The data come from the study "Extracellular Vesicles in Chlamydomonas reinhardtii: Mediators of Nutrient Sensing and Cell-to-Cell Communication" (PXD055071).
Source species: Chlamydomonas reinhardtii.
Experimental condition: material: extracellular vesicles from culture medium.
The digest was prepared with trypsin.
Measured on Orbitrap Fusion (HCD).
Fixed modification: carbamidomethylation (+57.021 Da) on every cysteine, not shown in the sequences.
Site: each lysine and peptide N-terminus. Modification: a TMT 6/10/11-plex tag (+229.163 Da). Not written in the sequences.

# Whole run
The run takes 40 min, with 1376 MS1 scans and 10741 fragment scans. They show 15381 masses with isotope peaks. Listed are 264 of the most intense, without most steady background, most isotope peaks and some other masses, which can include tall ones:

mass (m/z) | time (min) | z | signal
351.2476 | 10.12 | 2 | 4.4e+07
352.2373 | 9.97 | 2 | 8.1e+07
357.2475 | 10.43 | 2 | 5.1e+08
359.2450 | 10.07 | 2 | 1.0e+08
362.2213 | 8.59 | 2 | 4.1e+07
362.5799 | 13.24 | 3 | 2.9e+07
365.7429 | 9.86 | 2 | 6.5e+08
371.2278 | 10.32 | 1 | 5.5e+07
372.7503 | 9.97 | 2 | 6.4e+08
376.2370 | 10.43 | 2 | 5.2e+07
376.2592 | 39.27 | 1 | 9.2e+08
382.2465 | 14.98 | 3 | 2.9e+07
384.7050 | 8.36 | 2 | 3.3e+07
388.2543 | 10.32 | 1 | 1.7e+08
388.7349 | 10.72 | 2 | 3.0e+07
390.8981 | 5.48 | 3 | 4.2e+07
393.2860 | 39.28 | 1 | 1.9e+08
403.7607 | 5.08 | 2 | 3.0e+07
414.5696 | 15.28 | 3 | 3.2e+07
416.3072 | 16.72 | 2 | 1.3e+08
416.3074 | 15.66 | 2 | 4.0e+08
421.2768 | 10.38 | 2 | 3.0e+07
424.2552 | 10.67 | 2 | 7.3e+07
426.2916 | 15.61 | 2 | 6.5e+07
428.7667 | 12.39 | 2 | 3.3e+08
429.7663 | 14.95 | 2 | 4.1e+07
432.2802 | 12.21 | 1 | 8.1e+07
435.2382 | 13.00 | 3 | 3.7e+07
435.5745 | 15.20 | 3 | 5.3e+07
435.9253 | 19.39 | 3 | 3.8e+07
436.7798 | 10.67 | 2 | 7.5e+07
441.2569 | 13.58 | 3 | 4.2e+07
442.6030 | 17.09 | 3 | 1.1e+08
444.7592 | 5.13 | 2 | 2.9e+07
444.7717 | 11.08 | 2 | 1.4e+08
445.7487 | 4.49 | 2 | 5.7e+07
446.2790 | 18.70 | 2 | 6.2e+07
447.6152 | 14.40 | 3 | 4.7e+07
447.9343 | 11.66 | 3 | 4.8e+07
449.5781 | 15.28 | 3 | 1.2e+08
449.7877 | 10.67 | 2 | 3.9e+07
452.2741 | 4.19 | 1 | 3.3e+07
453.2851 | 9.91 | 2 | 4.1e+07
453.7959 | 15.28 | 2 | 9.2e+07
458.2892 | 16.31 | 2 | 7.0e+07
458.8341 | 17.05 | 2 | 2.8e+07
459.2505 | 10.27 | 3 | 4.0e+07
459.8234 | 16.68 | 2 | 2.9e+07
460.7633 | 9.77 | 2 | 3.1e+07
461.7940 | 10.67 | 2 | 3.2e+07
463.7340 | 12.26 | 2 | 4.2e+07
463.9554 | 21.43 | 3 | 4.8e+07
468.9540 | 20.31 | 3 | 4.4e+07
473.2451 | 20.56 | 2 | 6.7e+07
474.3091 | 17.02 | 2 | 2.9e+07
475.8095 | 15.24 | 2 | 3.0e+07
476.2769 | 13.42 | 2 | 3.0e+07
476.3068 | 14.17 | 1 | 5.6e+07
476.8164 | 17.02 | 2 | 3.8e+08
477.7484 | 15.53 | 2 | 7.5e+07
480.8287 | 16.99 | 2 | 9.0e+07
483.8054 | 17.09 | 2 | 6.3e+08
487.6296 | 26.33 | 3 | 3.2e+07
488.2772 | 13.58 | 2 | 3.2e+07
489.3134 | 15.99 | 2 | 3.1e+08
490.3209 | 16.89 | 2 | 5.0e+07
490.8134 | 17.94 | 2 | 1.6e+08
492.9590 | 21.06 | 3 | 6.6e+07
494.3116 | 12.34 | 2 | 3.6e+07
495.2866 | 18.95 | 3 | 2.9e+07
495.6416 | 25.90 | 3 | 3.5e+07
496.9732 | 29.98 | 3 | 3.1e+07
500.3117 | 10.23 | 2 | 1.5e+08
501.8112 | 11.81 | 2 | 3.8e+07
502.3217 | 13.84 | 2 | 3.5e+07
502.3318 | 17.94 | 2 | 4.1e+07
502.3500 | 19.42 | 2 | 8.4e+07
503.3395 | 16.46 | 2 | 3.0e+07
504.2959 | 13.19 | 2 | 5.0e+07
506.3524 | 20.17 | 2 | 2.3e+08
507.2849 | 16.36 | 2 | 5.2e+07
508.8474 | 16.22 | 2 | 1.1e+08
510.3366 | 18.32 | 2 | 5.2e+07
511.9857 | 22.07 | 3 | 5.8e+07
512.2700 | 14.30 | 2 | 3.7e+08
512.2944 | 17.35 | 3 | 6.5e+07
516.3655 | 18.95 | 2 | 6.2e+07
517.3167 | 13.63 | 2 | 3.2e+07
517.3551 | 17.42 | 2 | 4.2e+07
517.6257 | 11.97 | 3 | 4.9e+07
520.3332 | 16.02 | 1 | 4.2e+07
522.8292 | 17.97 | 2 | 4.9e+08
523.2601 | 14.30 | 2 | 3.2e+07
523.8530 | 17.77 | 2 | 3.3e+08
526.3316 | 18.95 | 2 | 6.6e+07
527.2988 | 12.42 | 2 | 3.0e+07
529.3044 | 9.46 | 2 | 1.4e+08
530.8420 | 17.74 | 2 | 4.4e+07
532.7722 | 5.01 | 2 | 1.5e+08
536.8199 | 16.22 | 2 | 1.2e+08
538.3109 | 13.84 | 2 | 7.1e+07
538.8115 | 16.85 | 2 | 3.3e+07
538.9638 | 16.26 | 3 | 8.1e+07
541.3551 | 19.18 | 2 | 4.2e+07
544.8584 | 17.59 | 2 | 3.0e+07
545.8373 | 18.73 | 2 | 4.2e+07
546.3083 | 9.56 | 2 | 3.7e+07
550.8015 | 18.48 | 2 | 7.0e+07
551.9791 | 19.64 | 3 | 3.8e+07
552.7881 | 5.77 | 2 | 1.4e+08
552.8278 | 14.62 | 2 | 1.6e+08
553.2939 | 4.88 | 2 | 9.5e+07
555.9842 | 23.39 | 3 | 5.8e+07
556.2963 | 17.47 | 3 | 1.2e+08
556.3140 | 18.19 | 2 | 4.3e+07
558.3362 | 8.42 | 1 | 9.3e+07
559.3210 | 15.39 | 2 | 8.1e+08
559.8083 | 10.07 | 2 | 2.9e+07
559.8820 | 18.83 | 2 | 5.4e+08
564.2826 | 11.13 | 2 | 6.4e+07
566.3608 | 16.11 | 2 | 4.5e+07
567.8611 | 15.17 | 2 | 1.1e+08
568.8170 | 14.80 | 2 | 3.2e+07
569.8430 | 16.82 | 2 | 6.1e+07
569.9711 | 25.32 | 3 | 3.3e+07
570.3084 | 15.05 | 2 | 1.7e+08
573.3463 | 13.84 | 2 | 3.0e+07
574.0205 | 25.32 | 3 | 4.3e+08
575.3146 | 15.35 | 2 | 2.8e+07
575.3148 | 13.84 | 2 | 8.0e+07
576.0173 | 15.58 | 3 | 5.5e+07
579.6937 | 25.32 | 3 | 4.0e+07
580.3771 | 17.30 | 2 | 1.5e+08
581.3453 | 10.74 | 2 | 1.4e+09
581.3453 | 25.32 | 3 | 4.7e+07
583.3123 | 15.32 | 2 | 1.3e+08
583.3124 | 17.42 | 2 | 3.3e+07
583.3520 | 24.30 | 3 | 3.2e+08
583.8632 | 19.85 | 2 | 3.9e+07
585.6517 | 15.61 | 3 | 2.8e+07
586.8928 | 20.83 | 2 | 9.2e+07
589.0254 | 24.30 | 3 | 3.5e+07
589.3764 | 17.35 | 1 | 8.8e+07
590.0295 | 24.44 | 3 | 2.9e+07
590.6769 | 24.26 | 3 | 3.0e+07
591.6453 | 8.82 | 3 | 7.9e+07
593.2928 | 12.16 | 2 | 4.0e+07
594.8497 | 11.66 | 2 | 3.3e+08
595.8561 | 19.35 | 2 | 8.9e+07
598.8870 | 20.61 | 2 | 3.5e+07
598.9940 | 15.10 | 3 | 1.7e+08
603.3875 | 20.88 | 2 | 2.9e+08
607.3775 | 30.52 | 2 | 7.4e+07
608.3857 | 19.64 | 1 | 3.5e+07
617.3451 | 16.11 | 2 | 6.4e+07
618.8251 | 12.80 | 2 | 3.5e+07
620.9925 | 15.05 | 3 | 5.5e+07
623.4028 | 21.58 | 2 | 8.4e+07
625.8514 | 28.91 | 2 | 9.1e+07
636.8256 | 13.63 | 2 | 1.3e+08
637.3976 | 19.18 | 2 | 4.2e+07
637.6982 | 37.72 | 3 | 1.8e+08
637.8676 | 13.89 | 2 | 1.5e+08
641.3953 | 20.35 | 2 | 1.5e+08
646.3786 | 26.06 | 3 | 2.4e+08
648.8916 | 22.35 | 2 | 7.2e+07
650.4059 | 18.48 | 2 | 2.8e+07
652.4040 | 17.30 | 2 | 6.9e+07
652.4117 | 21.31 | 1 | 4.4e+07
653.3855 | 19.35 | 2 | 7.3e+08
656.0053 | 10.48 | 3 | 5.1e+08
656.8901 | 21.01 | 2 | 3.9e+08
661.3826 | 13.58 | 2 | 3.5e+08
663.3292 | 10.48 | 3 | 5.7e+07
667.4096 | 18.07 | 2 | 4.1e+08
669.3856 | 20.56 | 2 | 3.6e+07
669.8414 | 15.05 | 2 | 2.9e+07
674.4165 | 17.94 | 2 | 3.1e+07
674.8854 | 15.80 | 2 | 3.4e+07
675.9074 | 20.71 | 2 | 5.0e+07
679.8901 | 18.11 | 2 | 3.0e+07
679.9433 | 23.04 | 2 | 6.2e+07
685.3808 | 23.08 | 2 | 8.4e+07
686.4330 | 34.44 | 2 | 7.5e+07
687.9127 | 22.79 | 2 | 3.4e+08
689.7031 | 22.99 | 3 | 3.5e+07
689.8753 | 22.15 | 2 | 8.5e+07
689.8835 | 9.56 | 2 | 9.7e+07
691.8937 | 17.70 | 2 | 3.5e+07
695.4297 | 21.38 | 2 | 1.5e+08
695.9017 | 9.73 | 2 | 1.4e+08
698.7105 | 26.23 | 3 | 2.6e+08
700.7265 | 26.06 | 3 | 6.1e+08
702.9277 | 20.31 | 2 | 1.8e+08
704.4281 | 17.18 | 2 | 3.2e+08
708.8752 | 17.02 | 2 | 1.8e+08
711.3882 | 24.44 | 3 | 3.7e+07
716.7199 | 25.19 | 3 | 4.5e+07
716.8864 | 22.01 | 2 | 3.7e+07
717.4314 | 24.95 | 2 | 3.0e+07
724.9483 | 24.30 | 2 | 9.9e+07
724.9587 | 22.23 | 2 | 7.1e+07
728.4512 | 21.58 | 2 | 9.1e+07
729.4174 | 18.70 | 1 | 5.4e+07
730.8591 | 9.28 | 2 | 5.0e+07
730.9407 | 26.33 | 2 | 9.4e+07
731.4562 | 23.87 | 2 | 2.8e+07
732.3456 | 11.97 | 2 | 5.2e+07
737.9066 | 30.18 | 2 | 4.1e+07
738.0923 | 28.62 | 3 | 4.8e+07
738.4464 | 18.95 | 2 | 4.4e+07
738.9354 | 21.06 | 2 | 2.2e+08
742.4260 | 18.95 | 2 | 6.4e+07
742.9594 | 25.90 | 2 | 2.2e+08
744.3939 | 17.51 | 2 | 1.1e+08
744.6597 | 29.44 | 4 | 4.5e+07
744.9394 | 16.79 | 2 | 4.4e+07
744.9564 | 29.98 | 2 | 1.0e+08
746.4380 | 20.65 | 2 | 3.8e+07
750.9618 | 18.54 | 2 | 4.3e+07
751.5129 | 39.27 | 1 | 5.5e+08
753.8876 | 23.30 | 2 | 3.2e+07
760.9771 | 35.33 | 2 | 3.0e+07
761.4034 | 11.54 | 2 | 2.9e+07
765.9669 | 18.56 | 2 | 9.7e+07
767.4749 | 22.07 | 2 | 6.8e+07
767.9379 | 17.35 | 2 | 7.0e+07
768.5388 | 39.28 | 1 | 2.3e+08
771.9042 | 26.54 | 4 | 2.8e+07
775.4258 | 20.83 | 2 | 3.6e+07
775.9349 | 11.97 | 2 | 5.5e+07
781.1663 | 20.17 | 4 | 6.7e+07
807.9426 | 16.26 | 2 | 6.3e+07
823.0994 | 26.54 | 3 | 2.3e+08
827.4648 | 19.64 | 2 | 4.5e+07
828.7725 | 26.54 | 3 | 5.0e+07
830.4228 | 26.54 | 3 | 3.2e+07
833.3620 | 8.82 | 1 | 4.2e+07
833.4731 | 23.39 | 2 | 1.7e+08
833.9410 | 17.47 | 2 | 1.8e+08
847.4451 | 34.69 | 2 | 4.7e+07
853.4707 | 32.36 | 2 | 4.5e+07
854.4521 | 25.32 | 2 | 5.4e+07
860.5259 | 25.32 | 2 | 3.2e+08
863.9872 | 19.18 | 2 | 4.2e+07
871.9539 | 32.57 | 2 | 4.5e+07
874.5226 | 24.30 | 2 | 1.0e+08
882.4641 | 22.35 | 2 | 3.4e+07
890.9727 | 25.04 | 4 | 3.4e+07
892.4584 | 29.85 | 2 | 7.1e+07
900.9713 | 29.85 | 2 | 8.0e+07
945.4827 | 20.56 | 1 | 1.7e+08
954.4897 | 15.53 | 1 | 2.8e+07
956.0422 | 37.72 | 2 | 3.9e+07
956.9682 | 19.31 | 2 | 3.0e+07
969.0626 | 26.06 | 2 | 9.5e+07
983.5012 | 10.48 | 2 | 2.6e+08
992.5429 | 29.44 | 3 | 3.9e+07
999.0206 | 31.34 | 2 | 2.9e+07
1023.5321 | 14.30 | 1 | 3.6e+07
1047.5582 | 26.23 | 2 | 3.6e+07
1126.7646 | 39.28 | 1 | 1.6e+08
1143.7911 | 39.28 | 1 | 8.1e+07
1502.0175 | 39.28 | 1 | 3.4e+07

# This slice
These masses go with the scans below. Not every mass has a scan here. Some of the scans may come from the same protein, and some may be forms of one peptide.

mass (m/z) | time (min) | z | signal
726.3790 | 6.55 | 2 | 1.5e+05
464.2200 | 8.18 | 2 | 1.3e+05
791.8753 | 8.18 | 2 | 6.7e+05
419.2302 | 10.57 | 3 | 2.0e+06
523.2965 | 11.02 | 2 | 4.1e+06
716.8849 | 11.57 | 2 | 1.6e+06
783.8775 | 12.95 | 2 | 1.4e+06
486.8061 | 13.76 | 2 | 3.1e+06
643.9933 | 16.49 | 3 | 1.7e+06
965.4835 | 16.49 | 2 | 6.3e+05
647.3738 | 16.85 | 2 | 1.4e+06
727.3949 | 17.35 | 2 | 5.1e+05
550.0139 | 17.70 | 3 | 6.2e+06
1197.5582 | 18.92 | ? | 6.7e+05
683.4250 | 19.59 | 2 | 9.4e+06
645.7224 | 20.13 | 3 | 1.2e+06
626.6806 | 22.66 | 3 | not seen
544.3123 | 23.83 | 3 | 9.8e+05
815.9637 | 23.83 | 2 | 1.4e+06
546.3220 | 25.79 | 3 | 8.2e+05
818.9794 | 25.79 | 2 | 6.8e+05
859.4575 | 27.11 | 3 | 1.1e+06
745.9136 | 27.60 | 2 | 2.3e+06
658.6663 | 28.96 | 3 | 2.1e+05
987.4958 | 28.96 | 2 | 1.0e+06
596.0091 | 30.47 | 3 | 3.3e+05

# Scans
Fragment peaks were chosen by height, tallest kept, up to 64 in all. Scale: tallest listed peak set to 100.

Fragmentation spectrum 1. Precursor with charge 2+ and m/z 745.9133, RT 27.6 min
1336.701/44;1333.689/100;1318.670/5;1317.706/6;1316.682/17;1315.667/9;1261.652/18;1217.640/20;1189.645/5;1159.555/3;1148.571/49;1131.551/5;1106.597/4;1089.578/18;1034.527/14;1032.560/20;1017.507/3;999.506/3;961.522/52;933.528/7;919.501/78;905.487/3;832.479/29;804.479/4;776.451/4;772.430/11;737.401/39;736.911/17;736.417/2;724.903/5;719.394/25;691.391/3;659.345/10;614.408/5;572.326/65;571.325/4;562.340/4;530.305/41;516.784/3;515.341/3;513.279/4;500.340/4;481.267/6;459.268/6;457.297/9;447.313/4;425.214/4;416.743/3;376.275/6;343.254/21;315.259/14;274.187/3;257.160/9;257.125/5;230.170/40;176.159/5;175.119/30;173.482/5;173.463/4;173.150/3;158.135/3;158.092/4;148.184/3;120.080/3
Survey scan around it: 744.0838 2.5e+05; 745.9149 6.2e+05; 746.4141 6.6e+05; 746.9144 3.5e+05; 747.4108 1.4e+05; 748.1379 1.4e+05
Candidate sequences:
1. LNDFLEAGQVR	0.99
From: RNA helicase (CHLRE_01g021600v5, A0A2K3E652)
Peak annotations: 120.080 Imm-F; 158.092 y1-NH3; 175.119 y1; 230.170 tag ion; 257.125 int. AGQ; 257.160 y2-NH3; 274.187 y2; 315.259 a1; 343.254 b1; 457.297 b2; 459.268 y4; 513.279 y5-NH3; 530.305 y5; 572.326 b3; 659.345 y6; 719.394 b4; 736.911 parent-H2O^2; 737.401 parent-NH3^2; 772.430 y7; 804.479 a5; 832.479 b5; 919.501 y8; 933.528 a6; 961.522 b6; 1017.507 y9-NH3; 1032.560 b7; 1034.527 y9; 1089.578 b8; 1131.551 y10-NH3; 1148.571 y10; 1189.645 a9; 1217.640 b9

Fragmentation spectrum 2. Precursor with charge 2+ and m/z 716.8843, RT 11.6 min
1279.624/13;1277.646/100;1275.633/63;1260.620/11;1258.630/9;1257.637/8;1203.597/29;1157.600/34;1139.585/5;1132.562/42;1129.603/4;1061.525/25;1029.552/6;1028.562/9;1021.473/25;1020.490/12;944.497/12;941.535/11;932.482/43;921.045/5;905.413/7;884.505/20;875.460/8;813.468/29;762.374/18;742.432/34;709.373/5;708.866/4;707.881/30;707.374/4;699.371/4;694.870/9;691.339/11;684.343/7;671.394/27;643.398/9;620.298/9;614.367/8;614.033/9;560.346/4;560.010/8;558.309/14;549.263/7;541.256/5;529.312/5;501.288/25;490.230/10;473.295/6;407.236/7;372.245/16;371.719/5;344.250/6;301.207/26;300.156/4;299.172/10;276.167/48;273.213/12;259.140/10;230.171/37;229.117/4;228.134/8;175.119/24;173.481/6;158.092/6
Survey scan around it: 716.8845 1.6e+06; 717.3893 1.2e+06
Candidate sequences:
1. AAEGLAAAGSETR	0.99
From: Phosphodiesterase (CHLRE_02g143350v5, A0A2K3E413)
Peak annotations: 158.092 y1-NH3; 175.119 y1; 230.171 tag ion; 259.140 y2-NH3; 273.213 a1; 276.167 y2; 300.156 int. EGL; 301.207 b1; 344.250 a2; 372.245 b2; 473.295 a3; 501.288 b3; 549.263 y5; 558.309 b4; 620.298 y6; 643.398 a5; 671.394 b5; 691.339 y7; 707.881 parent-H2O^2; 742.432 b6; 762.374 y8; 813.468 b7; 875.460 y9; 884.505 b8; 932.482 y10; 941.535 b9; 1028.562 b10; 1061.525 y11; 1129.603 a11; 1132.562 y12; 1139.585 b11-H2O; 1157.600 b11

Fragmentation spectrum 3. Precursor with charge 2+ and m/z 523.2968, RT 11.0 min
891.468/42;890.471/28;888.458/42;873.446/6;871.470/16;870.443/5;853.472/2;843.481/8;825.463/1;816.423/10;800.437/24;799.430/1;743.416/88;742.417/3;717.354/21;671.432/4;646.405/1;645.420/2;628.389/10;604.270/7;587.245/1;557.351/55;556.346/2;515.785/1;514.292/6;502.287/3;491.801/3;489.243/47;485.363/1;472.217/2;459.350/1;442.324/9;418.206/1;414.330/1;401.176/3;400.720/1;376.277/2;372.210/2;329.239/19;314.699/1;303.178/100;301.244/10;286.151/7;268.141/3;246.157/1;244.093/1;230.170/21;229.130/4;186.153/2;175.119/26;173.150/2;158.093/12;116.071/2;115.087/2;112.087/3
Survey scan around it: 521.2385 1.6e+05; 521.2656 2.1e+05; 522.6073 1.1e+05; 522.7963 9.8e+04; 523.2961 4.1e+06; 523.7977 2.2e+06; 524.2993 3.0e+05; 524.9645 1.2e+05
Candidate sequences:
1. VLDADGAR	0.99
From: Pyrrolo-quinoline quinone repeat domain-containing protein (CHLRE_16g690950v5, A0A2K3CSM3)
Peak annotations: 112.087 Imm-R-NH3; 158.093 y1-NH3; 175.119 y1; 229.130 y2-NH3; 230.170 tag ion; 244.093 int. ADG; 246.157 y2; 286.151 y3-NH3; 301.244 a1; 303.178 y3; 329.239 b1; 401.176 y4-NH3; 414.330 a2; 418.206 y4; 442.324 b2; 472.217 y5-NH3; 489.243 y5; 514.292 parent-H2O^2; 557.351 b3; 587.245 y6-NH3; 604.270 y6; 628.389 b4; 717.354 y7; 743.416 b5; 800.437 b6; 843.481 a7; 871.470 b7

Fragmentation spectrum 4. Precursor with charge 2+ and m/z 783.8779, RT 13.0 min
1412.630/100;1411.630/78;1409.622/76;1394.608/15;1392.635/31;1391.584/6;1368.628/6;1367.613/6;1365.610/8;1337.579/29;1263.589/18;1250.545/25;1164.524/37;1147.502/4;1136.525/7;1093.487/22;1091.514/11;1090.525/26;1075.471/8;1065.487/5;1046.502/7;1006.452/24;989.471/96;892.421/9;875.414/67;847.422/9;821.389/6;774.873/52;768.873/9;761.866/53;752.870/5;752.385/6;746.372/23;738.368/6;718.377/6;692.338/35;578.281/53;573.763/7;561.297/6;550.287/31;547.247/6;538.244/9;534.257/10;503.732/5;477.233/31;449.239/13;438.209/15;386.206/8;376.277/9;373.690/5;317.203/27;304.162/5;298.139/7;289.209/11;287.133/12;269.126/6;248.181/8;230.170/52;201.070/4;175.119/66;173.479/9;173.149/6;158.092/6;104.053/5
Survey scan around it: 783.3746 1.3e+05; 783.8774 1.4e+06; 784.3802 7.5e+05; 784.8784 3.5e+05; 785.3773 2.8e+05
Candidate sequences:
1. SCTPAEMSAVER	0.99
From: Peptidase M11 gametolysin domain-containing protein (CHLRE_17g718468v5, A0A2K3CQ46)
Peak annotations: 104.053 Imm-M; 158.092 y1-NH3; 175.119 y1; 230.170 tag ion; 287.133 y2-NH3; 289.209 a1; 298.139 int. PAE; 304.162 y2; 317.203 b1; 386.206 y3-NH3; 449.239 a2; 477.233 b2; 550.287 a3; 561.297 y5; 578.281 b3; 692.338 y6; 718.377 a5; 746.372 b5; 774.873 parent-H2O^2; 821.389 y7; 847.422 a6; 875.414 b6; 892.421 y8; 989.471 y9; 1006.452 b7; 1065.487 a8; 1075.471 b8-H2O; 1090.525 y10; 1093.487 b8; 1136.525 a9; 1164.524 b9; 1250.545 y11; 1263.589 b10; 1392.635 b11

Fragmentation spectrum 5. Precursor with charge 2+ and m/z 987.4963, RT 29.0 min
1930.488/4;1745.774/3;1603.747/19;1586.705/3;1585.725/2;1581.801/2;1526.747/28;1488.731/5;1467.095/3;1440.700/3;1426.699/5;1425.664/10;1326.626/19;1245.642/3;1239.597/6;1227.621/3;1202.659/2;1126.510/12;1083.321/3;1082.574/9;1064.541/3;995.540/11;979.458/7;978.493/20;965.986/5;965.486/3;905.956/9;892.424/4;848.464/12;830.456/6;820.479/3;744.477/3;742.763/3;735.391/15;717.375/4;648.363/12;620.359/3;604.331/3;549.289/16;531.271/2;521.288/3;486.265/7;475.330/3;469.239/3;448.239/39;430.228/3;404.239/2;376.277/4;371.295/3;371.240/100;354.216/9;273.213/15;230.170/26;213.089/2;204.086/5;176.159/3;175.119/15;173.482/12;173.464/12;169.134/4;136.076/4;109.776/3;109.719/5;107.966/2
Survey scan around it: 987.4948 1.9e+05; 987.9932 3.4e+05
Candidate sequences:
1. W[+31.9898]TVSLFSYNEDPVR	0.90
From: C-type lectin domain-containing protein (CHLRE_03g155750v5, A0A2K3DW02)
Peak annotations: 136.076 Imm-Y; 175.119 y1; 213.089 int. DP; 230.170 tag ion; 354.216 y3-NH3; 371.240 y3; 448.239 b1; 469.239 y4-NH3; 486.265 y4; 521.288 a2; 531.271 b2-H2O; 549.289 b2; 620.359 a3; 648.363 b3; 717.375 b4-H2O; 735.391 b4; 820.479 a5; 830.456 b5-H2O; 848.464 b5; 892.424 y7; 978.493 parent-H2O^2; 979.458 y8; 995.540 b6; 1064.541 b7-H2O; 1082.574 b7; 1126.510 y9; 1227.621 b8-H2O; 1239.597 y10; 1245.642 b8; 1326.626 y11; 1488.731 b10; 1526.747 y13; 1585.725 b11-H2O; 1586.705 b11-NH3; 1603.747 b11

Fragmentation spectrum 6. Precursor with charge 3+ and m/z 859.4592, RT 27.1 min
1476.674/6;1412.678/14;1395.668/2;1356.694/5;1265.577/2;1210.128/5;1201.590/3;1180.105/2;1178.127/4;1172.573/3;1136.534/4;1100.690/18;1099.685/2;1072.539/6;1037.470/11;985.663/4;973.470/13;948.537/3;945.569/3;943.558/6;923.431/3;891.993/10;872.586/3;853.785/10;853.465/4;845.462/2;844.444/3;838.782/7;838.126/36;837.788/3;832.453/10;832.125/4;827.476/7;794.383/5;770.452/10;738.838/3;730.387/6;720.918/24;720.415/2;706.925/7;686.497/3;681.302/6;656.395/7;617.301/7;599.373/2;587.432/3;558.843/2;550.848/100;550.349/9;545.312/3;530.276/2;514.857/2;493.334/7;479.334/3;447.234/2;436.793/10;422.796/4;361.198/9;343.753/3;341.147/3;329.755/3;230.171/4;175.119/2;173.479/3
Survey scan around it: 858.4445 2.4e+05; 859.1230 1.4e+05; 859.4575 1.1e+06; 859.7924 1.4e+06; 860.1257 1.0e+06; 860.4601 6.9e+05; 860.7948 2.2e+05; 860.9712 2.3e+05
Candidate sequences:
1. KVWLDPNEVNEISM[+15.9949]ANSR	0.99
From: Ribosomal protein L19 (CHLRE_02g075700v5, A8IA18)
Peak annotations: 175.119 y1; 230.171 tag ion; 341.147 int. PNE; 343.753 b2^2; 436.793 b3^2; 447.234 y4; 493.334 b4^2; 550.848 b5^2; 587.432 b1; 599.373 b6^2; 617.301 y6-CH4SO; 656.395 b7^2; 681.302 y6; 686.497 b2; 720.918 b8^2; 730.387 y7-CH4SO; 738.838 y13^2; 770.452 b9^2; 794.383 y7; 827.476 b10^2; 838.126 parent-CH4SO^3; 853.785 parent-NH3^3; 872.586 b3; 891.993 b11^2; 923.431 y8; 948.537 b12^2; 973.470 y9-CH4SO; 985.663 b4; 1037.470 y9; 1072.539 y10-CH4SO; 1100.690 b5; 1136.534 y10; 1201.590 y11-CH4SO; 1265.577 y11; 1412.678 y13-CH4SO; 1476.674 y13

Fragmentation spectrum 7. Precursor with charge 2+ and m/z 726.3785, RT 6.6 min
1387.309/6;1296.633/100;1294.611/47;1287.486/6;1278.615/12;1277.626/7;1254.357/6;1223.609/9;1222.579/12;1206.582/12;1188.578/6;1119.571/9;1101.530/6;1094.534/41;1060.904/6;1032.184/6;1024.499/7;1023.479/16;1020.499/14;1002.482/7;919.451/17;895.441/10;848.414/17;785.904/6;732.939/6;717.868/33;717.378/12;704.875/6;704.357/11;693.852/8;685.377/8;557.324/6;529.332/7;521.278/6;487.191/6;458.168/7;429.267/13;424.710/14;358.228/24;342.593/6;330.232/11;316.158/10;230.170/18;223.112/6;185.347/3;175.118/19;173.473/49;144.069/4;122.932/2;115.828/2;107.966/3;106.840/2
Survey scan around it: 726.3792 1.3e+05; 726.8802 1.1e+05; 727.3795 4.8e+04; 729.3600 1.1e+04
Candidate sequences:
1. QAQQM[+31.9898]ATVSAR	0.85
From: Intraflagellar transport protein 81 (IFT81, Q68RJ5)
Peak annotations: 175.118 y1; 230.170 tag ion; 316.158 y3-NH3; 330.232 a1; 358.228 b1; 429.267 b2; 529.332 a3; 557.324 b3; 685.377 b4; 717.378 parent-H2O^2; 717.868 parent-NH3^2; 848.414 b5; 895.441 y8; 919.451 b6; 1002.482 b7-H2O; 1020.499 b7; 1023.479 y9; 1094.534 y10; 1119.571 b8; 1188.578 b9-H2O; 1206.582 b9; 1277.626 b10

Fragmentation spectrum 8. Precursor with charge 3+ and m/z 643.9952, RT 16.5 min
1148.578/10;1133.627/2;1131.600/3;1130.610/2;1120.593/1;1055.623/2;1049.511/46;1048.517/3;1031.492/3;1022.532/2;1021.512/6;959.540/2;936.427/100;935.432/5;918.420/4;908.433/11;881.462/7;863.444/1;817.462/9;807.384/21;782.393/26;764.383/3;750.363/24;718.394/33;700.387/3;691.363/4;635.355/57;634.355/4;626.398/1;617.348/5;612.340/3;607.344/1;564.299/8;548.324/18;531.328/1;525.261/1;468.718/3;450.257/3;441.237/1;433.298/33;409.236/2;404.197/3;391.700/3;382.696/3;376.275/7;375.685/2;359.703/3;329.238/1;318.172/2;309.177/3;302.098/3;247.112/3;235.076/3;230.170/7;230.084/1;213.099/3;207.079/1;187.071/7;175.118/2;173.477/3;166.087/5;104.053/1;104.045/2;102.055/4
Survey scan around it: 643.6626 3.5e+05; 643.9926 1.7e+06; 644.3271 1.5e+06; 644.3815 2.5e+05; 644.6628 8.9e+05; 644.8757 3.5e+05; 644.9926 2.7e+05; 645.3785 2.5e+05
Candidate sequences:
1. GYNADGELVM[+15.9949]SDGK	0.99
From: Ammonium transporter (Q8LJU0)
Peak annotations: 102.055 Imm-E; 104.053 Imm-M; 187.071 int. AD; 207.079 int. M[+15.9949]S-CO; 230.170 tag ion; 235.076 int. M[+15.9949]S; 247.112 int. VM[+15.9949]; 302.098 int. DGE; 309.177 y4-H2O^2; 359.703 y5-CH4SO^2; 376.275 y1; 382.696 y5-H2O^2; 391.700 y5^2; 409.236 y6-CH4SO^2; 433.298 y2; 441.237 y6^2; 450.257 b2; 548.324 y3; 564.299 b3; 617.348 y4-H2O; 635.355 y4; 718.394 y5-CH4SO; 750.363 b5; 764.383 y5-H2O; 782.393 y5; 807.384 b6; 817.462 y6-CH4SO; 863.444 y6-H2O; 881.462 y6; 908.433 a7; 918.420 b7-H2O; 936.427 b7; 1021.512 a8; 1031.492 b8-H2O; 1049.511 b8; 1148.578 b9

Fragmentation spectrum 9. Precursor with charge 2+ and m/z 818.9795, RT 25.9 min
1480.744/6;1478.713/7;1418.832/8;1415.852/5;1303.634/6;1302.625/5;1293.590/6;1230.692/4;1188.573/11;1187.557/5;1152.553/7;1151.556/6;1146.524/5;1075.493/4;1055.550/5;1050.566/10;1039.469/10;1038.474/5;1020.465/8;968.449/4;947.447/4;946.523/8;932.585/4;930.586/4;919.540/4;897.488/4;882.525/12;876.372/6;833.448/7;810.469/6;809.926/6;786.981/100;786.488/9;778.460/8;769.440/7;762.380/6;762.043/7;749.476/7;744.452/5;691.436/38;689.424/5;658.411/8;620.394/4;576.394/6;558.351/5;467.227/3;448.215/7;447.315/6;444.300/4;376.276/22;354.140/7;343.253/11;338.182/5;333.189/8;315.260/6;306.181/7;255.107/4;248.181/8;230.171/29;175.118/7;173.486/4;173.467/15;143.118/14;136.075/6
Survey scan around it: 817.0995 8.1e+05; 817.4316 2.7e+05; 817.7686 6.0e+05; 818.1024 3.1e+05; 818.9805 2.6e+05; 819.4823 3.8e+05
Candidate sequences:
1. ITNM[+15.9949]QIPFAK	0.99
From: C-type lectin domain-containing protein (CHLRE_03g155750v5, A0A2K3DW02)
Peak annotations: 230.171 tag ion; 315.260 a1; 343.253 b1; 376.276 y1; 444.300 b2; 447.315 y2; 558.351 b3; 691.436 y4; 769.440 b5-CH4SO; 786.981 parent-CH4SO^2; 810.469 parent-NH3^2; 833.448 b5; 882.525 b6-CH4SO; 932.585 y6; 946.523 b6

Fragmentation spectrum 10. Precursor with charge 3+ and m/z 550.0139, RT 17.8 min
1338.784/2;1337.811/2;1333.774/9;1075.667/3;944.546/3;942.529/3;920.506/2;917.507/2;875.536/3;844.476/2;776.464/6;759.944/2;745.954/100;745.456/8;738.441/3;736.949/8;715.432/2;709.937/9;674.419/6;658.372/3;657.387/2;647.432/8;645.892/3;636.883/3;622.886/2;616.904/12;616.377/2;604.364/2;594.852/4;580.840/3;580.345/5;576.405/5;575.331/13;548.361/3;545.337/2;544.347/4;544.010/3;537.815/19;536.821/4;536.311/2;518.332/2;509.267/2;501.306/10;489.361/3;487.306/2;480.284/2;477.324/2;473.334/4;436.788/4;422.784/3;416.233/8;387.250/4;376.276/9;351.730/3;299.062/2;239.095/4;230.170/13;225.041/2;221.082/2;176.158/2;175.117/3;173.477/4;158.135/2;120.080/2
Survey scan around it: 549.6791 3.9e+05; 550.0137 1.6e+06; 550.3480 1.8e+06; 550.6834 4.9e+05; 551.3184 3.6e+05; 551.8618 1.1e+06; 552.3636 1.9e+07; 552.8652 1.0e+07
Candidate sequences:
1. ADKVEASLK	0.99
From: Uncharacterized protein (CHLRE_05g241950v5, A8I528)
Peak annotations: 230.170 tag ion; 376.276 y1; 387.250 b3^2; 416.233 b2; 436.788 b4^2; 489.361 y2; 501.306 b5^2; 536.821 b6^2; 544.010 parent-H2O^3; 544.347 parent-NH3^3; 580.345 b7^2; 616.904 y7^2; 636.883 b8^2; 647.432 y4; 674.419 y8^2; 776.464 y5; 875.536 y6

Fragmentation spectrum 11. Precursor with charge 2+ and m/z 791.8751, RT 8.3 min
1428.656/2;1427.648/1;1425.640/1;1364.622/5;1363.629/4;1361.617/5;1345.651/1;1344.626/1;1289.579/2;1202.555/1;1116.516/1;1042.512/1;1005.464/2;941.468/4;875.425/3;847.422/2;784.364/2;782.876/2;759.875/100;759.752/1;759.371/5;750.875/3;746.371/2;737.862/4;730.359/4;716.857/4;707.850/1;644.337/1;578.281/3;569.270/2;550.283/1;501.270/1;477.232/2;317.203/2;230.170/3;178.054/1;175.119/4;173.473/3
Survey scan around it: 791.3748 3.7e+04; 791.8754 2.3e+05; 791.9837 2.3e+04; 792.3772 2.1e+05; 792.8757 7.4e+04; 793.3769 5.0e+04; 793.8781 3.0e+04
Compared with scan 4, the neutral mass is about 15.99 Da heavier. Shared peaks include scan 4's b1, b2, b3, b5, b6 and y1. Moved by the same mass: scan 4's y9 to 1005.464.
Candidate sequences:
1. SCTPAEM[+15.9949]SAVER	0.90
From: Peptidase M11 gametolysin domain-containing protein (CHLRE_17g718468v5, A0A2K3CQ46)
Peak annotations: 175.119 y1; 230.170 tag ion; 317.203 b1; 477.232 b2; 550.283 a3; 578.281 b3; 644.337 y6-CH4SO; 746.371 b5; 759.875 parent-CH4SO^2; 782.876 parent-H2O^2; 847.422 a6; 875.425 b6; 941.468 y9-CH4SO; 1005.464 y9; 1042.512 y10-CH4SO; 1116.516 b9-CH4SO; 1202.555 y11-CH4SO; 1344.626 b11-CH4SO

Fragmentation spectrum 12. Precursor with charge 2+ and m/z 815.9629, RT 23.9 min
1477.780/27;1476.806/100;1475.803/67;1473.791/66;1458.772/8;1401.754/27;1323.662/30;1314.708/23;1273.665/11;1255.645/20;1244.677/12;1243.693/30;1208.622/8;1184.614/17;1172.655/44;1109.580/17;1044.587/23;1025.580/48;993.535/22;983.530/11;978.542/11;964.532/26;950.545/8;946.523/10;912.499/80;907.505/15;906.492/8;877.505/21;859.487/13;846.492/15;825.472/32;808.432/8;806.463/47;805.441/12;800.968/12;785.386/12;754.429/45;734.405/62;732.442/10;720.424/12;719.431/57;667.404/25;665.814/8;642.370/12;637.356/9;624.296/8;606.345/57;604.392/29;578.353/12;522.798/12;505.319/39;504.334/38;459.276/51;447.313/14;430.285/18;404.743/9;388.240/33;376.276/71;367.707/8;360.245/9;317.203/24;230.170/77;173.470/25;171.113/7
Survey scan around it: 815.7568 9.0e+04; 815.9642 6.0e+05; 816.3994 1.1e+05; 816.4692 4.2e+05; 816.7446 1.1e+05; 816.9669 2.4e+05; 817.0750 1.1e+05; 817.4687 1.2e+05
Candidate sequences:
1. GTFIGTSGSFAK	0.90
From: EML-like second beta-propeller domain-containing protein (CHLRE_06g303400v5, A0A2K3DR49)
Peak annotations: 230.170 tag ion; 360.245 a2; 376.276 y1; 388.240 b2; 430.285 y2-NH3; 447.313 y2; 720.424 y5-H2O; 806.463 b6; 808.432 y6-NH3; 825.472 y6; 983.530 y8; 1184.614 b10; 1243.693 y10; 1255.645 b11

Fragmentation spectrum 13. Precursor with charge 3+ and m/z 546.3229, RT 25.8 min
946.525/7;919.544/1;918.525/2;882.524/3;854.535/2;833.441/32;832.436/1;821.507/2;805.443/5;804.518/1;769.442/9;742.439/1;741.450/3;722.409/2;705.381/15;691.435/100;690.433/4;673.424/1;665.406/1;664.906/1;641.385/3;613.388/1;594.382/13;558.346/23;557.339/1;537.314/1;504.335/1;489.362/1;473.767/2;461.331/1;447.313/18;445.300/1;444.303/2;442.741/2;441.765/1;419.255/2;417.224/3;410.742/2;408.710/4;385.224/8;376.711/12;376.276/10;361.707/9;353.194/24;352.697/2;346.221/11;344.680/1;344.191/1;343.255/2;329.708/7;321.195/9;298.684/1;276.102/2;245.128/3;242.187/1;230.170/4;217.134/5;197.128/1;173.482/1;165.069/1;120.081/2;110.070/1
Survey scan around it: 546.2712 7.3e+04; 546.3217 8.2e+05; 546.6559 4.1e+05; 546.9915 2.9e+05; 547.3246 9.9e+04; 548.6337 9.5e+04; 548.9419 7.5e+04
The same neutral mass as scan 9, at another charge and at about the same time. Recurring here: scan 9's b1, b2, b3, b5, b6, y1, y2 and y4.
Candidate sequences:
1. ITNM[+15.9949]QIPFAK	0.99
From: C-type lectin domain-containing protein (CHLRE_03g155750v5, A0A2K3DW02)
Peak annotations: 120.081 Imm-F; 217.134 int. PF-CO; 230.170 tag ion; 245.128 int. PF; 276.102 int. M[+15.9949]Q; 343.255 b1; 346.221 y4^2; 376.276 y1; 444.303 b2; 447.313 y2; 558.346 b3; 594.382 y3; 641.385 b4-CH4SO; 673.424 y4-H2O; 691.435 y4; 705.381 b4; 769.442 b5-CH4SO; 804.518 y5; 805.443 a5; 833.441 b5; 882.524 b6-CH4SO; 918.525 a6; 946.525 b6

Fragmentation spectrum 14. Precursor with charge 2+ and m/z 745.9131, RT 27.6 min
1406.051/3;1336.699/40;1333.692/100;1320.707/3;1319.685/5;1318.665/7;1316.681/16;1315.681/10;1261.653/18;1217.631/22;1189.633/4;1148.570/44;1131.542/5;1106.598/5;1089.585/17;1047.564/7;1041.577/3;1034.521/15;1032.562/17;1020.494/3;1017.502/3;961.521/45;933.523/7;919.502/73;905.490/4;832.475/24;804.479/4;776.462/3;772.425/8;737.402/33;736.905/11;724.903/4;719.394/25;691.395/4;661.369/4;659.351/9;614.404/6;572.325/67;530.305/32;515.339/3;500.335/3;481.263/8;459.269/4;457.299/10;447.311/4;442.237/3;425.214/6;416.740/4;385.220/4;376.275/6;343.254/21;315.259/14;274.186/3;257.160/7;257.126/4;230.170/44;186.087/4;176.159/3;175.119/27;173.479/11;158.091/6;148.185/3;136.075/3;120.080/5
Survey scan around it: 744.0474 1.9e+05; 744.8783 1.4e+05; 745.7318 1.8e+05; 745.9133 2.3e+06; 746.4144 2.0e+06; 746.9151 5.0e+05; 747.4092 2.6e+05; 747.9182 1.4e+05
The same precursor as scan 1 and at about the same time. Recurring here: scan 1's y2, y4, y5, y6, y7, y8, y9 and y10.
Candidate sequences:
1. LNDFLEAGQVR	0.99
From: RNA helicase (CHLRE_01g021600v5, A0A2K3E652)
Peak annotations: 120.080 Imm-F; 158.091 y1-NH3; 175.119 y1; 186.087 int. GQ; 230.170 tag ion; 257.126 int. AGQ; 257.160 y2-NH3; 274.186 y2; 315.259 a1; 343.254 b1; 385.220 y3-NH3; 442.237 y4-NH3; 457.299 b2; 459.269 y4; 530.305 y5; 572.325 b3; 659.351 y6; 691.395 a4; 719.394 b4; 736.905 parent-H2O^2; 737.402 parent-NH3^2; 772.425 y7; 804.479 a5; 832.475 b5; 919.502 y8; 933.523 a6; 961.521 b6; 1017.502 y9-NH3; 1032.562 b7; 1034.521 y9; 1089.585 b8; 1131.542 y10-NH3; 1148.570 y10; 1217.631 b9

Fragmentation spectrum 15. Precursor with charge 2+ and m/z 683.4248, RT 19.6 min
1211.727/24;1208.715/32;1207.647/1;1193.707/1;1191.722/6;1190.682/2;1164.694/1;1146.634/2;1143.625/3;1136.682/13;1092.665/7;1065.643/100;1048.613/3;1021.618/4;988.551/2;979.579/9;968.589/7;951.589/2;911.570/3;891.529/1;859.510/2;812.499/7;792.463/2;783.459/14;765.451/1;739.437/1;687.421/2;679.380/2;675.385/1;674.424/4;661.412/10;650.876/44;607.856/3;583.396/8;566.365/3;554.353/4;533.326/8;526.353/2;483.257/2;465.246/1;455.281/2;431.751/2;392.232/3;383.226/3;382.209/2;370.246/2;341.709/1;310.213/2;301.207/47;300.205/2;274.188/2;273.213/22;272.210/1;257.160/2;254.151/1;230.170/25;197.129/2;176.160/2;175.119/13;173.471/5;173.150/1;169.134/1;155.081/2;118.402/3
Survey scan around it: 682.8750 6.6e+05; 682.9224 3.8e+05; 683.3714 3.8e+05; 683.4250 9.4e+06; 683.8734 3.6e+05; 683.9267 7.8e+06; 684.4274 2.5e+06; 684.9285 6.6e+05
Candidate sequences:
1. APGVQTPVIVR	0.99
From: Catalase (CHLRE_09g417150v5, A8J537)
Peak annotations: 155.081 int. PG; 169.134 int. PV-CO; 175.119 y1; 197.129 int. PV; 230.170 tag ion; 254.151 int. PGV; 257.160 y2-NH3; 273.213 a1; 274.188 y2; 301.207 b1; 310.213 int. PVI; 370.246 y3-NH3; 382.209 int. PGVQ; 455.281 b3; 483.257 int. PGVQT; 526.353 a4; 533.326 y10^2; 554.353 b4; 566.365 y5-NH3; 583.396 y5; 674.424 parent-H2O^2; 765.451 b6-H2O; 783.459 b6; 812.499 y7; 911.570 y8; 951.589 a8; 968.589 y9; 979.579 b8; 1048.613 y10-NH3; 1065.643 y10; 1092.665 b9; 1191.722 b10

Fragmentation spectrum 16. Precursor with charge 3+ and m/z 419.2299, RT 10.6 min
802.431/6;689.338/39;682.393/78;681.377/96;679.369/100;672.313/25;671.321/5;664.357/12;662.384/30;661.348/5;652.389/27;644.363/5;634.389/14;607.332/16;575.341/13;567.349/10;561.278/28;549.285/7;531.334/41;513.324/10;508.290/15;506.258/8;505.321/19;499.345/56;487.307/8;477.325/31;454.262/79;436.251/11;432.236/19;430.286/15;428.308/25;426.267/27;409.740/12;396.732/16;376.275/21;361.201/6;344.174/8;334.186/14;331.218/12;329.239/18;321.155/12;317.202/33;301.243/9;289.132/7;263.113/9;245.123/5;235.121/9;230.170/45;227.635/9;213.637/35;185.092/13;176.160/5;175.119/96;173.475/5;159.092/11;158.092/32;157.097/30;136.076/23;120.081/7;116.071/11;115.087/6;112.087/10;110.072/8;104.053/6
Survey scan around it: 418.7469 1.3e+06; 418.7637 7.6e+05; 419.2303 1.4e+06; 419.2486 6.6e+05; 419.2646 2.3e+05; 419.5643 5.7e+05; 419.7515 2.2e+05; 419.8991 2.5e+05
Candidate sequences:
1. SHIQEAWR	0.99
From: Catalase (CHLRE_09g417150v5, A8J537)
Peak annotations: 110.072 Imm-H; 112.087 Imm-R-NH3; 158.092 y1-NH3; 159.092 Imm-W; 175.119 y1; 227.635 b2^2; 230.170 tag ion; 317.202 b1; 344.174 y2-NH3; 361.201 y2; 426.267 a2; 432.236 y3; 436.251 b2-H2O; 454.262 b2; 561.278 y4; 567.349 b3; 671.321 y5-H2O; 672.313 y5-NH3; 689.338 y5

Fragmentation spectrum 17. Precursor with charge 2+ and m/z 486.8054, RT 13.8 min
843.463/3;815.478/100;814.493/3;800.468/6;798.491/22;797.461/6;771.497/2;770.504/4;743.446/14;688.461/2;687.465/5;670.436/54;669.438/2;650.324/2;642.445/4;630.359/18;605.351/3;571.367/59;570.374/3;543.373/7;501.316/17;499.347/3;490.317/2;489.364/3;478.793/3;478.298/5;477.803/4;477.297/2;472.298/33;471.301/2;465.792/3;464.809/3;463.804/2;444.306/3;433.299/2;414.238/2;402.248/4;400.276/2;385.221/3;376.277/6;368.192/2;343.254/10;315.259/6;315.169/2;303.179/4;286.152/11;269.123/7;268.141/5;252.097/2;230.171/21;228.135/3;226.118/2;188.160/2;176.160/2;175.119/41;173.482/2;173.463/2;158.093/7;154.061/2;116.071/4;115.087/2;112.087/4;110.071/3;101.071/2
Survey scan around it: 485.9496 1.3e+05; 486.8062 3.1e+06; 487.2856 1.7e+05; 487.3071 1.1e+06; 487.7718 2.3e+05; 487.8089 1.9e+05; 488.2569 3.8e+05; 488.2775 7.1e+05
Candidate sequences:
1. LEVVGAR	0.70
From: POPLD domain-containing protein (CHLRE_04g214690v5, A0A2K3DTS7), if the peptide is right
Peak annotations: 112.087 Imm-R-NH3; 158.093 y1-NH3; 175.119 y1; 228.135 int. VGA; 230.171 tag ion; 286.152 y3-NH3; 303.179 y3; 315.259 a1; 343.254 b1; 385.221 y4-NH3; 402.248 y4; 444.306 a2; 472.298 b2; 477.803 parent-H2O^2; 478.298 parent-NH3^2; 501.316 y5; 543.373 a3; 571.367 b3; 630.359 y6; 642.445 a4; 670.436 b4; 770.504 a6; 798.491 b6

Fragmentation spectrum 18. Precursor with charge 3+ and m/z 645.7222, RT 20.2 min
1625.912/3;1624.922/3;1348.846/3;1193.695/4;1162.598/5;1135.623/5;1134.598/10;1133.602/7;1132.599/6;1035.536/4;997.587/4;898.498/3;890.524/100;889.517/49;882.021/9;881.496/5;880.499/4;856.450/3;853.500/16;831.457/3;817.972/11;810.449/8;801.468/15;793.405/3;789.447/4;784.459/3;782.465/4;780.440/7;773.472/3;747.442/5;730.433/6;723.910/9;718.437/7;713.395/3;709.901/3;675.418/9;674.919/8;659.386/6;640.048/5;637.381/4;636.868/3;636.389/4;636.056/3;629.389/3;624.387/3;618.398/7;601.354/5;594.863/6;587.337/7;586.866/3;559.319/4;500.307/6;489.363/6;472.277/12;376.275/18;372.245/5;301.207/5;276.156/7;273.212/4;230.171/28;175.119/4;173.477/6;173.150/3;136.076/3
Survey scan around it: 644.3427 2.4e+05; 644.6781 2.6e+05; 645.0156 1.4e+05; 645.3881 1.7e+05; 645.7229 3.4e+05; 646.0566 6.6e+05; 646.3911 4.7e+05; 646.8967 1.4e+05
Candidate sequences:
1. AAQSPFKEEIK	0.99
From: Uncharacterized protein (CHLRE_02g144100v5, A8J0T3)
Peak annotations: 230.171 tag ion; 273.212 a1; 301.207 b1; 372.245 b2; 376.275 y1; 489.363 y2; 500.307 b3; 587.337 b4; 594.863 b7^2; 618.398 y3; 640.048 parent-NH3^3; 659.386 b8^2; 674.919 y7^2; 675.418 y7^2 isotope; 718.437 y8^2; 723.910 b9^2; 747.442 y4; 780.440 b10^2; 782.465 y9^2; 817.972 y10^2; 831.457 b6; 1348.846 y7

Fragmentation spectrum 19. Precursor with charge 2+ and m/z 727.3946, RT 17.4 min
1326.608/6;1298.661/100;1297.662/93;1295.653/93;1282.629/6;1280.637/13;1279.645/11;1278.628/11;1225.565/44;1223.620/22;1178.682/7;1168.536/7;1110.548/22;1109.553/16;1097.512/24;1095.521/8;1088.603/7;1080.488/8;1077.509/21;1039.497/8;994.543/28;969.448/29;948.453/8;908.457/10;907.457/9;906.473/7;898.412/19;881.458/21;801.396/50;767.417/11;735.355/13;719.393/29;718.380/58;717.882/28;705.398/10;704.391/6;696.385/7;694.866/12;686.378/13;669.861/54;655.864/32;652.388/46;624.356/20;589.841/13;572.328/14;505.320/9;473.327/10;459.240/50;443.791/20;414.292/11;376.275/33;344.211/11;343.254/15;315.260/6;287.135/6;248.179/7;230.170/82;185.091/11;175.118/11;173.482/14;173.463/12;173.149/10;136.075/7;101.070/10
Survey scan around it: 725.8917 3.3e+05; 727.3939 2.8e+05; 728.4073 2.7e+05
Candidate sequences:
1. NDINDFEK isolated at M+1	0.99
From: COP9 signalosome complex subunit 2 (CHLRE_01g030800v5, A0A2K3E6P1)
Peak annotations: 230.170 tag ion; 344.211 b1; 376.275 y1; 459.240 b2; 505.320 y2; 572.328 b3; 652.388 y3; 717.882 parent-H2O^2; 718.380 parent-NH3^2; 767.417 y4; 801.396 b5; 881.458 y5; 948.453 b6; 994.543 y6; 1077.509 b7

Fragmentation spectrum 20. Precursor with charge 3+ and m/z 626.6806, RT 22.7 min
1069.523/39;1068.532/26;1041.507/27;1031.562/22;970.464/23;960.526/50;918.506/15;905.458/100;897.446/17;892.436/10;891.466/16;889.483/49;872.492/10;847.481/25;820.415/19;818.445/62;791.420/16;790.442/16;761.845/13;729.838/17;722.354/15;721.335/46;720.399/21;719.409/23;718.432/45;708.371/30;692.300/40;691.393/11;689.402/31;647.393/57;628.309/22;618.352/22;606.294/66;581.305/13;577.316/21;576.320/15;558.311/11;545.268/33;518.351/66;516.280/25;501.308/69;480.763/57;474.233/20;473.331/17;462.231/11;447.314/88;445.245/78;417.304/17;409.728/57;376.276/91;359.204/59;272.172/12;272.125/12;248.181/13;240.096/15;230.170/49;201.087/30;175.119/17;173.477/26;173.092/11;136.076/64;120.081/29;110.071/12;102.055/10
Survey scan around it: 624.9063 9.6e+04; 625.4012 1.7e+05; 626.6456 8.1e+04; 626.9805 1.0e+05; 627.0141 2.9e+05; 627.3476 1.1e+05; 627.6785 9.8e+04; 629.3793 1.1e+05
Candidate sequences:
1. TSASLEAAAEAEAAK	0.99
From: Uncharacterized protein (CHLRE_06g278098v5, A0A2K3DNT9)
Peak annotations: 102.055 Imm-E; 230.170 tag ion; 272.125 int. EAA; 376.276 y1; 447.314 y2; 518.351 y3; 558.311 b4-H2O; 576.320 b4; 647.393 y4; 689.402 b5; 718.432 y5; 818.445 b6; 847.481 y6; 889.483 b7; 918.506 y7; 960.526 b8; 1031.562 b9

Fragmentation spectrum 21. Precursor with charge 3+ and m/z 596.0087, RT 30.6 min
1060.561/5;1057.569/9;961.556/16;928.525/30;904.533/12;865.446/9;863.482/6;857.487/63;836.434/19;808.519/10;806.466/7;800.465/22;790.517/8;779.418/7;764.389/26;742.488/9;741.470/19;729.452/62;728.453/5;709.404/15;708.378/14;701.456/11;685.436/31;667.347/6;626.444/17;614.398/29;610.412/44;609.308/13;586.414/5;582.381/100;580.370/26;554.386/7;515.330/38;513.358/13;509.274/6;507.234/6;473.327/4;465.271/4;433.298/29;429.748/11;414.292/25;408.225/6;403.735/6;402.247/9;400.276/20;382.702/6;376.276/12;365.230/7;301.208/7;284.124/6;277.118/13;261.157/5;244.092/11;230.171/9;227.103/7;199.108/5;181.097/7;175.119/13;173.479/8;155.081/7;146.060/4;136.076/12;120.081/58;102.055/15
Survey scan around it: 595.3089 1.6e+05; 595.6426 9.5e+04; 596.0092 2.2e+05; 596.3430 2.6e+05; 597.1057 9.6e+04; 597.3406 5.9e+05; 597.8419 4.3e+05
Candidate sequences:
1. ALPAFEAGDAVIQVR	0.99
From: Uncharacterized protein (CHLRE_09g386759v5, A0A2K3DCH8)
Peak annotations: 102.055 Imm-E; 120.081 Imm-F; 175.119 y1; 230.171 tag ion; 244.092 int. AGD; 277.118 int. FE; 301.208 b1; 402.247 y3; 414.292 b2; 515.330 y4; 554.386 a4; 582.381 b4; 614.398 y5; 685.436 y6; 701.456 a5; 729.452 b5; 800.465 y7; 857.487 y8; 928.525 y9; 1057.569 y10

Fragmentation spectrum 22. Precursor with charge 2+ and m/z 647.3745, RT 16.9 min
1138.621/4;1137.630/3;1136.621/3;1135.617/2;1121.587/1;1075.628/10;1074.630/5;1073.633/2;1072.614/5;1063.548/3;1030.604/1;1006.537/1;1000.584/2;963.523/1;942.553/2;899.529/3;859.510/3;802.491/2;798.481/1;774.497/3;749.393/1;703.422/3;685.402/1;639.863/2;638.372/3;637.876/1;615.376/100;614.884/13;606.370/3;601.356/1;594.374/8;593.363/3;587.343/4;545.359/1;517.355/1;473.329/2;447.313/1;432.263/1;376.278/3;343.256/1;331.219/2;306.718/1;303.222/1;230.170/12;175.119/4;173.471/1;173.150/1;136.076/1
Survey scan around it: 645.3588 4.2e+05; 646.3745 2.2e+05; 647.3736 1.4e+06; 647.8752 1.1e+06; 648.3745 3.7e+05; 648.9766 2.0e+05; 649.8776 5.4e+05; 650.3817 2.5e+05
Candidate sequences:
1. TTITGVGM[+15.9949]IR	0.90
From: Peptidase M11 gametolysin domain-containing protein (CHLRE_17g718468v5, A0A2K3CQ46)
Peak annotations: 175.119 y1; 230.170 tag ion; 303.222 a1; 331.219 b1; 432.263 b2; 517.355 a3; 545.359 b3; 615.376 parent-CH4SO^2; 638.372 parent-H2O^2; 685.402 b5-H2O; 703.422 b5; 749.393 y7; 774.497 a6; 798.481 y8-CH4SO; 802.491 b6; 859.510 b7; 899.529 y9-CH4SO; 942.553 b8-CH4SO; 963.523 y9; 1006.537 b8

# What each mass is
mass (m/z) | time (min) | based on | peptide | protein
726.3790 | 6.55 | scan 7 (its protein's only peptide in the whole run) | QAQQM[+31.9898]ATVSAR | IFT81 (rests on one peptide)
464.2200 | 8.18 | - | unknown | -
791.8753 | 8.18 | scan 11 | SCTPAEM[+15.9949]SAVER | Peptidase M11 gametolysin domain-containing protein (A0A2K3CQ46)
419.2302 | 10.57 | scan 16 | SHIQEAWR | Catalase (A8J537)
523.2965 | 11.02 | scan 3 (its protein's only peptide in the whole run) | VLDADGAR | Pyrrolo-quinoline quinone repeat domain-containing protein (A0A2K3CSM3) (rests on one peptide)
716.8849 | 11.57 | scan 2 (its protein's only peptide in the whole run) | AAEGLAAAGSETR | Phosphodiesterase (A0A2K3E413) (rests on one peptide)
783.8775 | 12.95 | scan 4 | SCTPAEMSAVER | Peptidase M11 gametolysin domain-containing protein (A0A2K3CQ46)
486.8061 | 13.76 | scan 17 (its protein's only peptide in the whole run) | LEVVGAR (uncertain) | POPLD domain-containing protein (A0A2K3DTS7), if the peptide is right (rests on one peptide)
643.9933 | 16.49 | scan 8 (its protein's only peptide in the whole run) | GYNADGELVM[+15.9949]SDGK | Ammonium transporter (Q8LJU0) (rests on one peptide)
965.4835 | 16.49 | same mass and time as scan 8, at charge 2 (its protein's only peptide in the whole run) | GYNADGELVM[+15.9949]SDGK | Ammonium transporter (Q8LJU0) (rests on one peptide)
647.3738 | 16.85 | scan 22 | TTITGVGM[+15.9949]IR | Peptidase M11 gametolysin domain-containing protein (A0A2K3CQ46)
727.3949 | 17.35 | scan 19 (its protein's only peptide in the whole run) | NDINDFEK isolated at M+1 | COP9 signalosome complex subunit 2 (A0A2K3E6P1) (rests on one peptide)
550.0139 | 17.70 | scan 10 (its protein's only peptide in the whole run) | ADKVEASLK | Uncharacterized protein (A8I528) (rests on one peptide)
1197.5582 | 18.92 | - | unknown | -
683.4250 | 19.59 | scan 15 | APGVQTPVIVR | Catalase (A8J537)
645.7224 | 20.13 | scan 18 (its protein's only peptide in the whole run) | AAQSPFKEEIK | Uncharacterized protein (A8J0T3) (rests on one peptide)
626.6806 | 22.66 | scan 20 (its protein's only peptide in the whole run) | TSASLEAAAEAEAAK | Uncharacterized protein (A0A2K3DNT9) (rests on one peptide)
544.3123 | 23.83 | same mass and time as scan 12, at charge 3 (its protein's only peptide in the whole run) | GTFIGTSGSFAK | EML-like second beta-propeller domain-containing protein (A0A2K3DR49) (rests on one peptide)
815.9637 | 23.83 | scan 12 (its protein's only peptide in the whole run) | GTFIGTSGSFAK | EML-like second beta-propeller domain-containing protein (A0A2K3DR49) (rests on one peptide)
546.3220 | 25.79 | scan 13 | ITNM[+15.9949]QIPFAK | C-type lectin domain-containing protein (A0A2K3DW02)
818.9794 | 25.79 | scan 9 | ITNM[+15.9949]QIPFAK | C-type lectin domain-containing protein (A0A2K3DW02)
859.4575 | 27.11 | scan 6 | KVWLDPNEVNEISM[+15.9949]ANSR | Ribosomal protein L19 (A8IA18)
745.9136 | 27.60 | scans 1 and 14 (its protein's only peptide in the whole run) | LNDFLEAGQVR | RNA helicase (A0A2K3E652) (rests on one peptide)
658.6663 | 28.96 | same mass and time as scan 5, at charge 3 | W[+31.9898]TVSLFSYNEDPVR | C-type lectin domain-containing protein (A0A2K3DW02)
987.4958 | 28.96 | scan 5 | W[+31.9898]TVSLFSYNEDPVR | C-type lectin domain-containing protein (A0A2K3DW02)
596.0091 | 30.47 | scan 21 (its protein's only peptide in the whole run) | ALPAFEAGDAVIQVR | Uncharacterized protein (A0A2K3DCH8) (rests on one peptide)

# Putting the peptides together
- Scans 4, 11 and 22: 2 peptides of Peptidase M11 gametolysin domain-containing protein (CHLRE_17g718468v5, A0A2K3CQ46). These scans cover residues 25-34 and 281-292 of its 636 residues.
- Scans 5, 9 and 13: 2 peptides of C-type lectin domain-containing protein (CHLRE_03g155750v5, A0A2K3DW02). These scans cover residues 67-80 and 155-164 of its 629 residues.
- Scans 15 and 16: 2 peptides of Catalase (CHLRE_09g417150v5, A8J537). These scans cover residues 92-102 and 164-171 of its 493 residues.